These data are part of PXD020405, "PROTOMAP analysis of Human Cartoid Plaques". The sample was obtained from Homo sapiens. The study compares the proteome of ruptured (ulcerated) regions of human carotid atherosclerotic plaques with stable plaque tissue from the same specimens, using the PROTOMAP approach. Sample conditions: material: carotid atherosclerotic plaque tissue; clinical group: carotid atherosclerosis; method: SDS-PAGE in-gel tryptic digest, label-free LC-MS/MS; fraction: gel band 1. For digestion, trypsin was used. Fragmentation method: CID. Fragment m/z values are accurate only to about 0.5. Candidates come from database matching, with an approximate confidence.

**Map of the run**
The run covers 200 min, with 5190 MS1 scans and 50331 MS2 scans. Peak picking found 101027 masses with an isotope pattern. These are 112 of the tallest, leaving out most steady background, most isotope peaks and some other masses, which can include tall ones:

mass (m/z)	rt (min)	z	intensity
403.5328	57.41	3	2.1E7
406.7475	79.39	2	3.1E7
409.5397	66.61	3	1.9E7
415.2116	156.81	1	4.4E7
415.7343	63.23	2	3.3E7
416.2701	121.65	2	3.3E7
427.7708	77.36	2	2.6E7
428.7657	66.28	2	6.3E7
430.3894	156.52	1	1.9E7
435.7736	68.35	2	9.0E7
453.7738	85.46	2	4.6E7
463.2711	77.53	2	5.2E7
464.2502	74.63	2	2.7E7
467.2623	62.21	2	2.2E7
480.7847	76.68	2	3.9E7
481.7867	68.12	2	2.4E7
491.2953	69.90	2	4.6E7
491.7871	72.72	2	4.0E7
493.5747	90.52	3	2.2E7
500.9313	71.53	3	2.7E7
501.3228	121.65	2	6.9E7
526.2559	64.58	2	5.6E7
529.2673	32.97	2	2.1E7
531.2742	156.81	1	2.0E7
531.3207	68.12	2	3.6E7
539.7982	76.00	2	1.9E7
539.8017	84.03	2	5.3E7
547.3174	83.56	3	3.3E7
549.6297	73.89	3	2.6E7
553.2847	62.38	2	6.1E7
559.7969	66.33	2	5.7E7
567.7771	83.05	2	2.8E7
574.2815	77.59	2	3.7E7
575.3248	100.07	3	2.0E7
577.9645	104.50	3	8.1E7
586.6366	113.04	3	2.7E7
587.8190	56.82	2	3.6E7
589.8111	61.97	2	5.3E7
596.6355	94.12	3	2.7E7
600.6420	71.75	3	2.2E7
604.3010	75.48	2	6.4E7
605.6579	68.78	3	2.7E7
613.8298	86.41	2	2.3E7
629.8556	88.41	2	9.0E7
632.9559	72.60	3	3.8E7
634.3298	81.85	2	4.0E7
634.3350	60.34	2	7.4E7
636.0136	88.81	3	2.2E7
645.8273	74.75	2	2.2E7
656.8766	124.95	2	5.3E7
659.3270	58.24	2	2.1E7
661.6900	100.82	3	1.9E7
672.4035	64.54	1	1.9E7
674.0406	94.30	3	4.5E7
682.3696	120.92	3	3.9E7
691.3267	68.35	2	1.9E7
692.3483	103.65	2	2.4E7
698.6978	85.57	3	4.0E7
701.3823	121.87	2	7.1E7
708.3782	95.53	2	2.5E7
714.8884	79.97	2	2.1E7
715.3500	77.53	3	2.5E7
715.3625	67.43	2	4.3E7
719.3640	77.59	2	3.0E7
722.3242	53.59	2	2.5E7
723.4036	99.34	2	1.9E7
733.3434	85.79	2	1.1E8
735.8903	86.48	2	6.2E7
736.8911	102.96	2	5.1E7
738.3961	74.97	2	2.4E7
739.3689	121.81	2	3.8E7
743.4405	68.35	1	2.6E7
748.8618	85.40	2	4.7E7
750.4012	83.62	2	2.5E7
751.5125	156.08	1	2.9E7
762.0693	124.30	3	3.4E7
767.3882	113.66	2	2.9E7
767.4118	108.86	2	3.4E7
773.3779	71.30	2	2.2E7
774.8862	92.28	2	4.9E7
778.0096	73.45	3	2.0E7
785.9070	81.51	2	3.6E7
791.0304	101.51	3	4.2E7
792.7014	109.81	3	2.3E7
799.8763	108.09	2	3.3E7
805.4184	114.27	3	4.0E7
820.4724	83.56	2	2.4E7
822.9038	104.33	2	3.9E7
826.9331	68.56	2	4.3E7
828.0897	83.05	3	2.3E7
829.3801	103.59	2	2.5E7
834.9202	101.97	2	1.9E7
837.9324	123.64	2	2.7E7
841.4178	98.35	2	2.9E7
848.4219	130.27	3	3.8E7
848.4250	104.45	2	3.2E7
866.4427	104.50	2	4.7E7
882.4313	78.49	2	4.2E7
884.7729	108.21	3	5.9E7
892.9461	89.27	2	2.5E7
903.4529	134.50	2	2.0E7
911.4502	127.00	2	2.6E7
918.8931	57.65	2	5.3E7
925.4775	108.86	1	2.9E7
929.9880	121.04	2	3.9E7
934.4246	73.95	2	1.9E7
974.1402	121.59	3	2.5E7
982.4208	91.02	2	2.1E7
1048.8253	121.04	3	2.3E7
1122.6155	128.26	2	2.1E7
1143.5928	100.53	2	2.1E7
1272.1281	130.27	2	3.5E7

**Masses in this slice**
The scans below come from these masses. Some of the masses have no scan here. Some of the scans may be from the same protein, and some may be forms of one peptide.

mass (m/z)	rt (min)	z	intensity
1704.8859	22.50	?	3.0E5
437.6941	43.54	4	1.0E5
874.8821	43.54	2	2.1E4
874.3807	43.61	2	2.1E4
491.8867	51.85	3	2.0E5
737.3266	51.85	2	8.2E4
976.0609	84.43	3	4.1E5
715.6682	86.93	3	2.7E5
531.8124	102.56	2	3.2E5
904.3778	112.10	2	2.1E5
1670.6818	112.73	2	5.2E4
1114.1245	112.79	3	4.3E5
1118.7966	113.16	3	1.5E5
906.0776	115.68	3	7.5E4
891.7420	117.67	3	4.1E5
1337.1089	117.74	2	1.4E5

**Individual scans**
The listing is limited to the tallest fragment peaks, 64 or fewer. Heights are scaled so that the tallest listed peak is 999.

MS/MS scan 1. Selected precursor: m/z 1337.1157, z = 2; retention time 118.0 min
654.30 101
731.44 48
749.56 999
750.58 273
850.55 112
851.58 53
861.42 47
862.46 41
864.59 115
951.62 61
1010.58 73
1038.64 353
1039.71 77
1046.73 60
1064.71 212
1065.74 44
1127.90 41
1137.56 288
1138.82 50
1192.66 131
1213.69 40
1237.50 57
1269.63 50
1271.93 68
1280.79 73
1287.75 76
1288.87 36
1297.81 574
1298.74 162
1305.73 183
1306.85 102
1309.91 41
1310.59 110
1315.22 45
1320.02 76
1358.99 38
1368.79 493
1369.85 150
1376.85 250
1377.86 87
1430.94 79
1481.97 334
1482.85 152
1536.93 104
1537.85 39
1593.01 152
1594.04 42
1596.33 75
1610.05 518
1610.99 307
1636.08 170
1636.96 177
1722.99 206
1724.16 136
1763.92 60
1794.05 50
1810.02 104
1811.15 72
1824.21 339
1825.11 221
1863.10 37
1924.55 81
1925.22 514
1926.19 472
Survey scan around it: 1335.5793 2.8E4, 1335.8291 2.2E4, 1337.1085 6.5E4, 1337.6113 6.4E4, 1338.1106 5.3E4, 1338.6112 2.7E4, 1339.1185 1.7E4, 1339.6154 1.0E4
Top hit: SC[Carbamidomethyl]YQDPVTLQLAC[Carbamidomethyl]VC[Propionamide]DPGYIGSR - high, 90%
Source protein: Laminin subunit beta-1 (LAMB1, P07942)
Annotation: 654.30 is b5; 731.44 is y7-H2O; 749.56 is y7; 750.58 is y7 M+1; 850.55 is b7; 851.58 is b7 M+1; 864.59 is y8; 951.62 is b8; 1038.64 is y9; 1039.71 is y9 M+1; 1046.73 is b9-H2O; 1064.71 is b9; 1065.74 is b9 M+1; 1137.56 is y10; 1192.66 is b10; 1213.69 is y21++; 1280.79 is y11-NH3; 1287.75 is b11-H2O; 1297.81 is y11; 1298.74 is y11 M+1; 1305.73 is b11; 1306.85 is b11 M+1; 1358.99 is b12-H2O; 1368.79 is y12; 1369.85 is y12 M+1; 1376.85 is b12; 1377.86 is b12 M+1; 1481.97 is y13; 1482.85 is y13 M+1; 1536.93 is b13; 1537.85 is b13 M+1; 1593.01 is y14-NH3; 1594.04 is y14-NH3 M+1; 1610.05 is y14; 1610.99 is y14 M+1; 1636.08 is b14; 1636.96 is b14 M+1; 1722.99 is y15; 1724.16 is y15 M+1; 1810.02 is b15; 1811.15 is b15 M+1; 1824.21 is y16; 1825.11 is y16 M+1; 1925.22 is b16; 1926.19 is b16 M+1

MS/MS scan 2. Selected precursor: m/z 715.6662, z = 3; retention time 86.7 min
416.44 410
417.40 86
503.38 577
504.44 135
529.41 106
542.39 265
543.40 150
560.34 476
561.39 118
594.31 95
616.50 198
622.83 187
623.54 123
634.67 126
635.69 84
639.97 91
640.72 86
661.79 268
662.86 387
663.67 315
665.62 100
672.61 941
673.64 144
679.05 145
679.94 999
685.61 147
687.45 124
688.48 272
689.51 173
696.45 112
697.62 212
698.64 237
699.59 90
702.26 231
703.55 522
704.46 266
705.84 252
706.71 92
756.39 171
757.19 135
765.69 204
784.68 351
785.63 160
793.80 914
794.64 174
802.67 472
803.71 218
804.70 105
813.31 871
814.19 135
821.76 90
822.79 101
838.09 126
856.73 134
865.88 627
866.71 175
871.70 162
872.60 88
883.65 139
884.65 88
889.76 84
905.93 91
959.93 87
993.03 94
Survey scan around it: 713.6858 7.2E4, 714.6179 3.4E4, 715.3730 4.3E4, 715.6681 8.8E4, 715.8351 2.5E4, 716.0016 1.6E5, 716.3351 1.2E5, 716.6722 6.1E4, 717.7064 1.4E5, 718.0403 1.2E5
Top hit: C[Propionamide]GNTIPDDDNQVVSLSPGSR - very low, 35%
Source protein: Laminin subunit beta-1 (LAMB1, P07942), if the peptide is right
Annotation: 416.44 is y4; 417.40 is y4 M+1; 503.38 is y5; 504.44 is y5 M+1; 542.39 is b5-H2O; 560.34 is b5; 561.39 is b5 M+1; 616.50 is y6; 672.61 is b12++; 687.45 is y13++; 703.55 is y7; 704.46 is y7 M+1; 765.69 is b14++; 793.80 is y15++; 802.67 is y8; 803.71 is y8 M+1; 865.88 is b16++; 883.65 is y9-H2O

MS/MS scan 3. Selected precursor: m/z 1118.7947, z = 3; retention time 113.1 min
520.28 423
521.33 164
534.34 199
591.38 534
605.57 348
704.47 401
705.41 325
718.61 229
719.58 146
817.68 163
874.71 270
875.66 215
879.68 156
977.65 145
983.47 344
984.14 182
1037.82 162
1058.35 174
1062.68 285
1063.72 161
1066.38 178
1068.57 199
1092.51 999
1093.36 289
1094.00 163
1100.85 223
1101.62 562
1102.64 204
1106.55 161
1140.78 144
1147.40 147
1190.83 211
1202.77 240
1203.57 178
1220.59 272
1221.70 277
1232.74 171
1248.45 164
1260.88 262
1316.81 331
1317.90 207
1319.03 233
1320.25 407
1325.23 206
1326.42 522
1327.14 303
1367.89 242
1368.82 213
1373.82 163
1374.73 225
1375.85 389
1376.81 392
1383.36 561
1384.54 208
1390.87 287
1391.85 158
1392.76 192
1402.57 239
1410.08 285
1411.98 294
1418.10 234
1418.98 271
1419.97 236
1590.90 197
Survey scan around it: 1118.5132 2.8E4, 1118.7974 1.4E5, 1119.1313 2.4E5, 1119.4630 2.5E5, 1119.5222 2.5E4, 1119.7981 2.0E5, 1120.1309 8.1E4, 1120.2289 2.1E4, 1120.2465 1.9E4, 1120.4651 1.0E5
Top hit: C[Carbamidomethyl]TC[Carbamidomethyl]DPAGSQNEGIC[Propionamide]DSYTDFSTGLIAGQC[Carbamidomethyl]R - very low, 35%
Source protein: Laminin subunit beta-1 (LAMB1, P07942), if the peptide is right
Annotation: 520.28 is y4; 521.33 is y4 M+1; 591.38 is y5; 605.57 is y11++; 704.47 is y6; 817.68 is y7; 874.71 is y8; 1062.68 is y10; 1063.72 is y10 M+1; 1147.40 is b20++; 1190.83 is b21++; 1220.59 is b11; 1326.42 is b24++; 1373.82 is b25-H2O++; 1410.08 is y26++; 1418.10 is b26++; 1590.90 is b29++

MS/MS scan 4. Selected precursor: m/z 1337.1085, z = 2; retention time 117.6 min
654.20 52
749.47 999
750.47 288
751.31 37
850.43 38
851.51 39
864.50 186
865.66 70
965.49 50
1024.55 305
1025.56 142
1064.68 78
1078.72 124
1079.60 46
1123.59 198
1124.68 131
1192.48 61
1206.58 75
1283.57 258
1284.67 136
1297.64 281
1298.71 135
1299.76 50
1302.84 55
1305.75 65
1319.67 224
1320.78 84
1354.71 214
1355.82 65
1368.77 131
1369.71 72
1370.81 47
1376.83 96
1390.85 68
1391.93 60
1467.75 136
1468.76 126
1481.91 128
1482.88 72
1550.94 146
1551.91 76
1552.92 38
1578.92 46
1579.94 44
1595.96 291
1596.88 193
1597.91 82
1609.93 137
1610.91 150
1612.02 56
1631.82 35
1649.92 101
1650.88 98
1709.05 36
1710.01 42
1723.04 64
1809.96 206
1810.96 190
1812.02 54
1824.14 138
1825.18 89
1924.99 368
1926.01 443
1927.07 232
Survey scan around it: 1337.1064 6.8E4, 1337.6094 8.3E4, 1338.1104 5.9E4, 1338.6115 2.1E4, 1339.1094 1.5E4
Top hit: unidentified

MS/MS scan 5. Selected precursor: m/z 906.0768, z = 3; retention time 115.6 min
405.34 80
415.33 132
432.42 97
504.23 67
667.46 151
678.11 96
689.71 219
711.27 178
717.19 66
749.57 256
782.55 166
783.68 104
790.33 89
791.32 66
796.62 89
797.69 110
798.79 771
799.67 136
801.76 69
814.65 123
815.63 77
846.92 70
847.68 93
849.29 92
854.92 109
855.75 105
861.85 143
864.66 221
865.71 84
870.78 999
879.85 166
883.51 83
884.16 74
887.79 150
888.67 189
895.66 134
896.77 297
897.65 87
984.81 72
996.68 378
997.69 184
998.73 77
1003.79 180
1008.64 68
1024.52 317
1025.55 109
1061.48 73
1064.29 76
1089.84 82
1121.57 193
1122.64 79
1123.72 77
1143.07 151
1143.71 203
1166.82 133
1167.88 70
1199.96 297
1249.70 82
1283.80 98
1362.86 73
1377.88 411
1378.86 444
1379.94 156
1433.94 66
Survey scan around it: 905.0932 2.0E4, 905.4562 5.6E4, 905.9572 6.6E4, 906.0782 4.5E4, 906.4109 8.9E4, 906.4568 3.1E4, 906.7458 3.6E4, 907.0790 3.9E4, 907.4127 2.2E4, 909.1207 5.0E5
Top hit: SC[Carbamidomethyl]YQD[Carbamidomethyl]PVTLQLAC[Carbamidomethyl]VC[Carbamidomethyl]DPGYIGSR - moderate, 65%; or [Carbamidomethyl]-SC[Carbamidomethyl]YQDPVTLQLAC[Carbamidomethyl]VC[Carbamidomethyl]DPGYIGSR - very low, 10%
Source protein: Laminin subunit beta-1 (LAMB1, P07942), if the peptide is right
Annotation, assuming the first: 415.33 is y4-NH3; 432.42 is y4; 678.11 is y12++; 711.27 is b5; 749.57 is y7; 790.33 is b6-H2O; 797.69 is b13++; 798.79 is y14++; 846.92 is b14++; 854.92 is y15++; 1003.79 is y18++; 1008.64 is b8; 1024.52 is y9; 1025.55 is y9 M+1; 1061.48 is b18++; 1089.84 is y19++; 1121.57 is b9; 1122.64 is b9 M+1; 1143.07 is b19++; 1249.70 is b10; 1362.86 is b11

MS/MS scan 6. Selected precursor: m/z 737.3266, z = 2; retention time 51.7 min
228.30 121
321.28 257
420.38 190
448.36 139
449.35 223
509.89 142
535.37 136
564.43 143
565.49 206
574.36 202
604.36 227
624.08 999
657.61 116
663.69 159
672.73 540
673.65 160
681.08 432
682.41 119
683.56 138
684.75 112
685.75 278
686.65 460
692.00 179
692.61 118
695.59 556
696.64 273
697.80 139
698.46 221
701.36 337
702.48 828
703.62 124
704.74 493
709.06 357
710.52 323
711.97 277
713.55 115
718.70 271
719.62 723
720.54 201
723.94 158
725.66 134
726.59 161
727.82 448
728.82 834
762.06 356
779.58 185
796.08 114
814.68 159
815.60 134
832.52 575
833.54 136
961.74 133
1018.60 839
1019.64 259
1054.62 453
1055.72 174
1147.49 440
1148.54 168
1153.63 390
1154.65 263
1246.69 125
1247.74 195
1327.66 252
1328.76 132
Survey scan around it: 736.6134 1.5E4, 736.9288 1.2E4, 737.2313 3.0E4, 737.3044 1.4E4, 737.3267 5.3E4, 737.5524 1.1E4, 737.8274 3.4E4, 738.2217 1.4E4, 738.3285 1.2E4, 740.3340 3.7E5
Top hit: LNVEGEHC[Carbamidomethyl]DVC[Propionamide]K - high, 90%
Source protein: Laminin subunit beta-1 (LAMB1, P07942)
Annotation: 228.30 is b2; 321.28 is y2; 420.38 is y3; 509.89 is y8++; 535.37 is y4; 574.36 is y9++; 624.08 is y10++; 681.08 is y11++; 695.59 is y5; 696.64 is y5 M+1; 728.82 is parent-H2O++; 779.58 is b7; 832.52 is y6; 833.54 is y6 M+1; 1018.60 is y8; 1019.64 is y8 M+1; 1054.62 is b9; 1055.72 is b9 M+1; 1147.49 is y9; 1148.54 is y9 M+1; 1153.63 is b10; 1154.65 is b10 M+1; 1246.69 is y10; 1327.66 is b11; 1328.76 is b11 M+1

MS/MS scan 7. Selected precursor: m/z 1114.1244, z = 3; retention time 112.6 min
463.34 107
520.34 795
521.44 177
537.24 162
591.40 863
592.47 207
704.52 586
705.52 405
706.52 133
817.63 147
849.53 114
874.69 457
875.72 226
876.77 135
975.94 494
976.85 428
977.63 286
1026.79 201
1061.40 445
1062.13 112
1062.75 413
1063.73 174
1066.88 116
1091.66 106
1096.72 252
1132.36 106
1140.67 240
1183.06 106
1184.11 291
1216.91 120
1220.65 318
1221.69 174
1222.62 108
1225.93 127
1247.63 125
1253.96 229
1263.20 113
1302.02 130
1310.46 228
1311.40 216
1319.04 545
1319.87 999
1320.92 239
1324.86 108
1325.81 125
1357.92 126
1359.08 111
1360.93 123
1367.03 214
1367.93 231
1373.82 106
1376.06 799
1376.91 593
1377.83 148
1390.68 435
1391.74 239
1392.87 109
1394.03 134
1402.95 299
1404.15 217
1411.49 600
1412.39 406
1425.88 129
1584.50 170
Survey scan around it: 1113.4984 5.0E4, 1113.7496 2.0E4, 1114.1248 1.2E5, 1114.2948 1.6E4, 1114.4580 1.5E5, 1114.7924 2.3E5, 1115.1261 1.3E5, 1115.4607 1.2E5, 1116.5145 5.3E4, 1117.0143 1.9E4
Top hit: C[Carbamidomethyl]TC[Carbamidomethyl]DPAGSQNEGIC[Carbamidomethyl]DSYTDFSTGLIAGQC[Carbamidomethyl]R - very high, 99%
Source protein: Laminin subunit beta-1 (LAMB1, P07942)
Annotation: 463.34 is y3; 520.34 is y4; 521.44 is y4 M+1; 537.24 is b4; 591.40 is y5; 592.47 is y5 M+1; 704.52 is y6; 817.63 is y7; 849.53 is b8; 874.69 is y8; 875.72 is y8 M+1; 975.94 is y9 or y17++; 1061.40 is y19++; 1062.75 is y10; 1063.73 is y10 M+1; 1066.88 is b19++; 1091.66 is b10; 1220.65 is b11; 1221.69 is b11 M+1; 1319.04 is y24++ or b24++; 1324.86 is y12; 1367.03 is b25-H2O++; 1390.68 is b13; 1391.74 is b13 M+1; 1402.95 is y26++; 1411.49 is b26++; 1425.88 is y13

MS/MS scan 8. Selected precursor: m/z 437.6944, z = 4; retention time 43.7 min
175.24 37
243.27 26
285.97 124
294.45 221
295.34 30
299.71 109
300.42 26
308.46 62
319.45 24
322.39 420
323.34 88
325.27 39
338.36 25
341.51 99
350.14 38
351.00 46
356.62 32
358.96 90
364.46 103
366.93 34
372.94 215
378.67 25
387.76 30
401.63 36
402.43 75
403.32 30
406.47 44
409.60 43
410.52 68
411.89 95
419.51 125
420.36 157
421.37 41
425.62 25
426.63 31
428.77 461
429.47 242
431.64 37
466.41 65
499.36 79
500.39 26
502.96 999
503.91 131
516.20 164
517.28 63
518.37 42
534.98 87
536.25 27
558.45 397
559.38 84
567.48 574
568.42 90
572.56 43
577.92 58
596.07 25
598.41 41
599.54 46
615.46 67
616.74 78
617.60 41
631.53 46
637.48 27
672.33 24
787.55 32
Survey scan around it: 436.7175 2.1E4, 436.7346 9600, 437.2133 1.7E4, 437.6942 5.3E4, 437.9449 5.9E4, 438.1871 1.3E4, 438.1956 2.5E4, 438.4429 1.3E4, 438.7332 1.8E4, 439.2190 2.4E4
Top hit: C[Carbamidomethyl]KLNVEGEHC[Carbamidomethyl]DVC[Carbamidomethyl]K - very high, 99%
Source protein: Laminin subunit beta-1 (LAMB1, P07942)
Annotation: 372.94 is b6++; 411.89 is y10+++; 502.96 is y8++; 516.20 is b4; 517.28 is b4 M+1; 558.45 is y9-H2O++; 567.48 is y9++; 615.46 is b5

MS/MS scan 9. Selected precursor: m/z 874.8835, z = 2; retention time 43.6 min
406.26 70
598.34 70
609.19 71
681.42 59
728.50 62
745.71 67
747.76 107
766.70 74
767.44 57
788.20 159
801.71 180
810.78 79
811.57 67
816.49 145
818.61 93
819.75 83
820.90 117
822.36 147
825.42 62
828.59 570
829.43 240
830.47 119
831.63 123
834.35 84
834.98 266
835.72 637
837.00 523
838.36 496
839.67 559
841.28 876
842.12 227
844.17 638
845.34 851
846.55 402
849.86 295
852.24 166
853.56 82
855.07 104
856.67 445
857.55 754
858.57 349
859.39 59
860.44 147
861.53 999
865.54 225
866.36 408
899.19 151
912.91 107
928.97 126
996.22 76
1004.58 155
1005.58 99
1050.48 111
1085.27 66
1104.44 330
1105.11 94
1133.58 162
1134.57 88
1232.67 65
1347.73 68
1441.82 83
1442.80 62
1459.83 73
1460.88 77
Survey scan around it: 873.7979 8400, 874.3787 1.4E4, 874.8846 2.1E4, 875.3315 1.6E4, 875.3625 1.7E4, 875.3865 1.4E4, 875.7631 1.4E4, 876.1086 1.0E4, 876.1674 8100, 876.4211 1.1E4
Top hit: C[Carbamidomethyl]KLNVEGEHC[Carbamidomethyl]DVC[Carbamidomethyl]K selected as M+1 - moderate, 80%
Source protein: Laminin subunit beta-1 (LAMB1, P07942), if the peptide is right
Annotation: 406.26 is y3; 598.34 is b5-NH3; 681.42 is y5; 801.71 is b7 or b13++; 818.61 is y6; 865.54 is parent-H2O++; 866.36 is parent-NH3++; 1004.58 is y8; 1005.58 is y8 M+1; 1050.48 is b9-NH3; 1133.58 is y9; 1134.57 is y9 M+1; 1232.67 is y10; 1441.82 is b12; 1459.83 is y12; 1460.88 is y12 M+1

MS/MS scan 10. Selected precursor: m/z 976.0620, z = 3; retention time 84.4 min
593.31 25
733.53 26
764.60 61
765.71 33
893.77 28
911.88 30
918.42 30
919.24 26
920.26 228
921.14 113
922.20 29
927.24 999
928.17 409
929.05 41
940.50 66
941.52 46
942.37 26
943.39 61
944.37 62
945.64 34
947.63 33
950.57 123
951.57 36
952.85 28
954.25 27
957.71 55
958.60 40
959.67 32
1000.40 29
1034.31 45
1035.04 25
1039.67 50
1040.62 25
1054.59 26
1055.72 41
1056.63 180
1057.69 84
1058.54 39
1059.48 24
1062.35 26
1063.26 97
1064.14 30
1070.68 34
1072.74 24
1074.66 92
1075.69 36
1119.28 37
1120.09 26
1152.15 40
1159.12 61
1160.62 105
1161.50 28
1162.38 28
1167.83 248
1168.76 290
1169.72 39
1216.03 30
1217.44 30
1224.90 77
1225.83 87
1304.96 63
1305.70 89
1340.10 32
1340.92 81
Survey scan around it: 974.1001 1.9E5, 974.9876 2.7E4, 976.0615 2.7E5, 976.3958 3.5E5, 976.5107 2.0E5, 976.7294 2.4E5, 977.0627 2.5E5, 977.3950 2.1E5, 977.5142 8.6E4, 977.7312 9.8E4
Top hit: no reliable match

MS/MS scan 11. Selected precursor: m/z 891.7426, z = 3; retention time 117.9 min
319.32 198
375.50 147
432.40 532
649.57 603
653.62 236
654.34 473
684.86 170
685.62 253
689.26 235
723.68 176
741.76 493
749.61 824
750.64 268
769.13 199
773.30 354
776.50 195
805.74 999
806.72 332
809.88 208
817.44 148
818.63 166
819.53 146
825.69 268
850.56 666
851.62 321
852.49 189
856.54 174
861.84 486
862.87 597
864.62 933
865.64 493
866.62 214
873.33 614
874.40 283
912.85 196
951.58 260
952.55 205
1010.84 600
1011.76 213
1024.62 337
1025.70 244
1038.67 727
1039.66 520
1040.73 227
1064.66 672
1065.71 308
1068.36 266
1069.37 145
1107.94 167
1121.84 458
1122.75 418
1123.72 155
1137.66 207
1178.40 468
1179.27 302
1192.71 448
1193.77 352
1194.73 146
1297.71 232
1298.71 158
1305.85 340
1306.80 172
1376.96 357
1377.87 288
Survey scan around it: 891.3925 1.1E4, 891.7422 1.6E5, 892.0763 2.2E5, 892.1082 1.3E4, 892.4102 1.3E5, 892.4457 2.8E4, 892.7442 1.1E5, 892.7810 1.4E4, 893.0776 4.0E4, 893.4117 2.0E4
The same neutral mass as scan 1, in a different charge state and at about the same time. Recurring here: that scan's b10, b11, b12, y7, y8, y9, y10 and y11.
Top hit: SC[Carbamidomethyl]YQDPVTLQLAC[Carbamidomethyl]VC[Propionamide]DPGYIGSR - high, 90%
Source protein: Laminin subunit beta-1 (LAMB1, P07942)
Annotation: 319.32 is y3; 375.50 is y7++; 432.40 is y4; 649.57 is y11++; 653.62 is b11++; 654.34 is b5; 684.86 is y12++; 689.26 is b12++; 741.76 is y13++; 749.61 is y7; 750.64 is y7 M+1; 769.13 is b13++; 805.74 is y14++; 818.63 is b14++; 850.56 is b7; 851.62 is b7 M+1; 864.62 is y8; 865.64 is y8 M+1; 912.85 is y16++; 951.58 is b8; 1010.84 is y18++; 1038.67 is y9; 1039.66 is y9 M+1; 1064.66 is b9; 1065.71 is b9 M+1; 1068.36 is y19++; 1121.84 is b19++; 1137.66 is y10; 1178.40 is b20++; 1192.71 is b10; 1193.77 is b10 M+1; 1297.71 is y11; 1298.71 is y11 M+1; 1305.85 is b11; 1306.80 is b11 M+1; 1376.96 is b12; 1377.87 is b12 M+1

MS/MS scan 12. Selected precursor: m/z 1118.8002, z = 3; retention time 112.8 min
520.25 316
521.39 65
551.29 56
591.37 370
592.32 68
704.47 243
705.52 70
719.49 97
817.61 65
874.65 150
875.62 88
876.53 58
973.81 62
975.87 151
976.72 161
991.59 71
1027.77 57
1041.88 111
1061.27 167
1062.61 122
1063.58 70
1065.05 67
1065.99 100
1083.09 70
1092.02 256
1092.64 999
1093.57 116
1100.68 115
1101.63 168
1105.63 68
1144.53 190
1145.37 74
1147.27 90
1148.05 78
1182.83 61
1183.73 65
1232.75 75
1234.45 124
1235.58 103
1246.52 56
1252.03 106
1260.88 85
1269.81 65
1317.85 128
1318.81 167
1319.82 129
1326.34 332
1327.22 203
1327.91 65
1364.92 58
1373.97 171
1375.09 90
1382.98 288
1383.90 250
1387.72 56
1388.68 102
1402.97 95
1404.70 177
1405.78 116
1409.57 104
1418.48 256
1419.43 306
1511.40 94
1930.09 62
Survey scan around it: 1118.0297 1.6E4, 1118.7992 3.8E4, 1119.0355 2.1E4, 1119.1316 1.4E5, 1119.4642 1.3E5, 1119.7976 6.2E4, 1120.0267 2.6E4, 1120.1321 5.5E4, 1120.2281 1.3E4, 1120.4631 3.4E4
Top hit: not identified

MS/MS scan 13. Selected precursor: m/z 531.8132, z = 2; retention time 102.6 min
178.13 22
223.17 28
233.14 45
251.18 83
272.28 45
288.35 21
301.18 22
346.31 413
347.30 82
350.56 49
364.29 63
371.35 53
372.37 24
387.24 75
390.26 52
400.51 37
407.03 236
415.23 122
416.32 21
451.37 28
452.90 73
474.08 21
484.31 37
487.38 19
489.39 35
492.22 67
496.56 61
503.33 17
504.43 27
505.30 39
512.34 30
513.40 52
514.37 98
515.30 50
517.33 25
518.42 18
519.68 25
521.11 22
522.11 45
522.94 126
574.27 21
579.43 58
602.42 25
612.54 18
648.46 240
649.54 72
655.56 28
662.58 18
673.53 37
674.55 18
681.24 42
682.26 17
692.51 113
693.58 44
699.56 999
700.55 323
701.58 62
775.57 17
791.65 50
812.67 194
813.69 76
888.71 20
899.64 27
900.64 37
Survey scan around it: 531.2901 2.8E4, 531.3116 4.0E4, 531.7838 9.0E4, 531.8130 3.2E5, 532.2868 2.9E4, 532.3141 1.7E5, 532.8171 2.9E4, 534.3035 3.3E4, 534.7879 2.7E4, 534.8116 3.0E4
Top hit: LHLWPQLR - very high, 99%
Source protein: Long-chain fatty acid transport protein 3 (SLC27A3, Q5K4L6)
Annotation: 223.17 is a2; 233.14 is b2-H2O; 251.18 is b2; 288.35 is y2; 346.31 is b3-H2O; 364.29 is b3; 407.03 is y6++; 416.32 is y3; 513.40 is y4; 522.94 is parent-H2O++; 699.56 is y5; 700.55 is y5 M+1; 775.57 is b6; 812.67 is y6; 813.69 is y6 M+1

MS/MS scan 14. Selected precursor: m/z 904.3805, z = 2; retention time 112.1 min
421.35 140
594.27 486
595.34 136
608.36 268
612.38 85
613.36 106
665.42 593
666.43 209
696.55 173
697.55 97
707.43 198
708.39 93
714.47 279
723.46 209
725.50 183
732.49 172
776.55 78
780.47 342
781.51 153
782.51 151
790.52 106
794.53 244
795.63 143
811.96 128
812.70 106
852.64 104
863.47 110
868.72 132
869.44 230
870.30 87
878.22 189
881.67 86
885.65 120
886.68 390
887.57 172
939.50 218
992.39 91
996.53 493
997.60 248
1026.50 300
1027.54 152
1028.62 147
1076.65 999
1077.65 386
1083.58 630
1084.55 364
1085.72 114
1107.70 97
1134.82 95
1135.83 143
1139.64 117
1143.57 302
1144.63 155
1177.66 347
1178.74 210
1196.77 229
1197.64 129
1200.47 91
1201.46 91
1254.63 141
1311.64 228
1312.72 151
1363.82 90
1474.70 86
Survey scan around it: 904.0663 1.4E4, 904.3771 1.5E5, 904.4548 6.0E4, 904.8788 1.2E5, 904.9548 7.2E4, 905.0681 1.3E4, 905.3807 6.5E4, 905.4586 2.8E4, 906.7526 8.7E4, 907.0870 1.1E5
Top hit: no peptide assigned

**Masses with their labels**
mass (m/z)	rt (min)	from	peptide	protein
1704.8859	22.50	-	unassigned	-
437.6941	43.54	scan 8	C[Carbamidomethyl]KLNVEGEHC[Carbamidomethyl]DVC[Carbamidomethyl]K	LAMB1
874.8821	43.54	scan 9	C[Carbamidomethyl]KLNVEGEHC[Carbamidomethyl]DVC[Carbamidomethyl]K selected as M+1 (uncertain)	LAMB1, if the peptide is right
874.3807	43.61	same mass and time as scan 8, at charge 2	C[Carbamidomethyl]KLNVEGEHC[Carbamidomethyl]DVC[Carbamidomethyl]K	LAMB1
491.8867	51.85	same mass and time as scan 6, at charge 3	LNVEGEHC[Carbamidomethyl]DVC[Propionamide]K	LAMB1
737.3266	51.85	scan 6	LNVEGEHC[Carbamidomethyl]DVC[Propionamide]K	LAMB1
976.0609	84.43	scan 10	unassigned	-
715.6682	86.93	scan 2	C[Propionamide]GNTIPDDDNQVVSLSPGSR (only a guess)	LAMB1, if the peptide is right
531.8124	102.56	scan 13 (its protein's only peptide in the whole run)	LHLWPQLR	SLC27A3 (rests on one peptide)
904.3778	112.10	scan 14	unassigned	-
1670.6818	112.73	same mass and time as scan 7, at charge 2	C[Carbamidomethyl]TC[Carbamidomethyl]DPAGSQNEGIC[Carbamidomethyl]DSYTDFSTGLIAGQC[Carbamidomethyl]R	LAMB1
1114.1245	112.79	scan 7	C[Carbamidomethyl]TC[Carbamidomethyl]DPAGSQNEGIC[Carbamidomethyl]DSYTDFSTGLIAGQC[Carbamidomethyl]R	LAMB1
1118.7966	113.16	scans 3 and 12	C[Carbamidomethyl]TC[Carbamidomethyl]DPAGSQNEGIC[Propionamide]DSYTDFSTGLIAGQC[Carbamidomethyl]R (only a guess)	LAMB1, if the peptide is right
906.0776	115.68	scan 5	SC[Carbamidomethyl]YQD[Carbamidomethyl]PVTLQLAC[Carbamidomethyl]VC[Carbamidomethyl]DPGYIGSR (uncertain)	LAMB1, if the peptide is right
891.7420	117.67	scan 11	SC[Carbamidomethyl]YQDPVTLQLAC[Carbamidomethyl]VC[Propionamide]DPGYIGSR	LAMB1
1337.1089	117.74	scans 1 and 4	SC[Carbamidomethyl]YQDPVTLQLAC[Carbamidomethyl]VC[Propionamide]DPGYIGSR	LAMB1

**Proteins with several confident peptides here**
- Scans 1, 6, 7, 8 and 11: 4 peptides of Laminin subunit beta-1 (LAMB1, P07942). These scans cover residues 398-441 and 932-954 of its 1786 residues. Scans 2, 3, 5 and 9 may belong here too.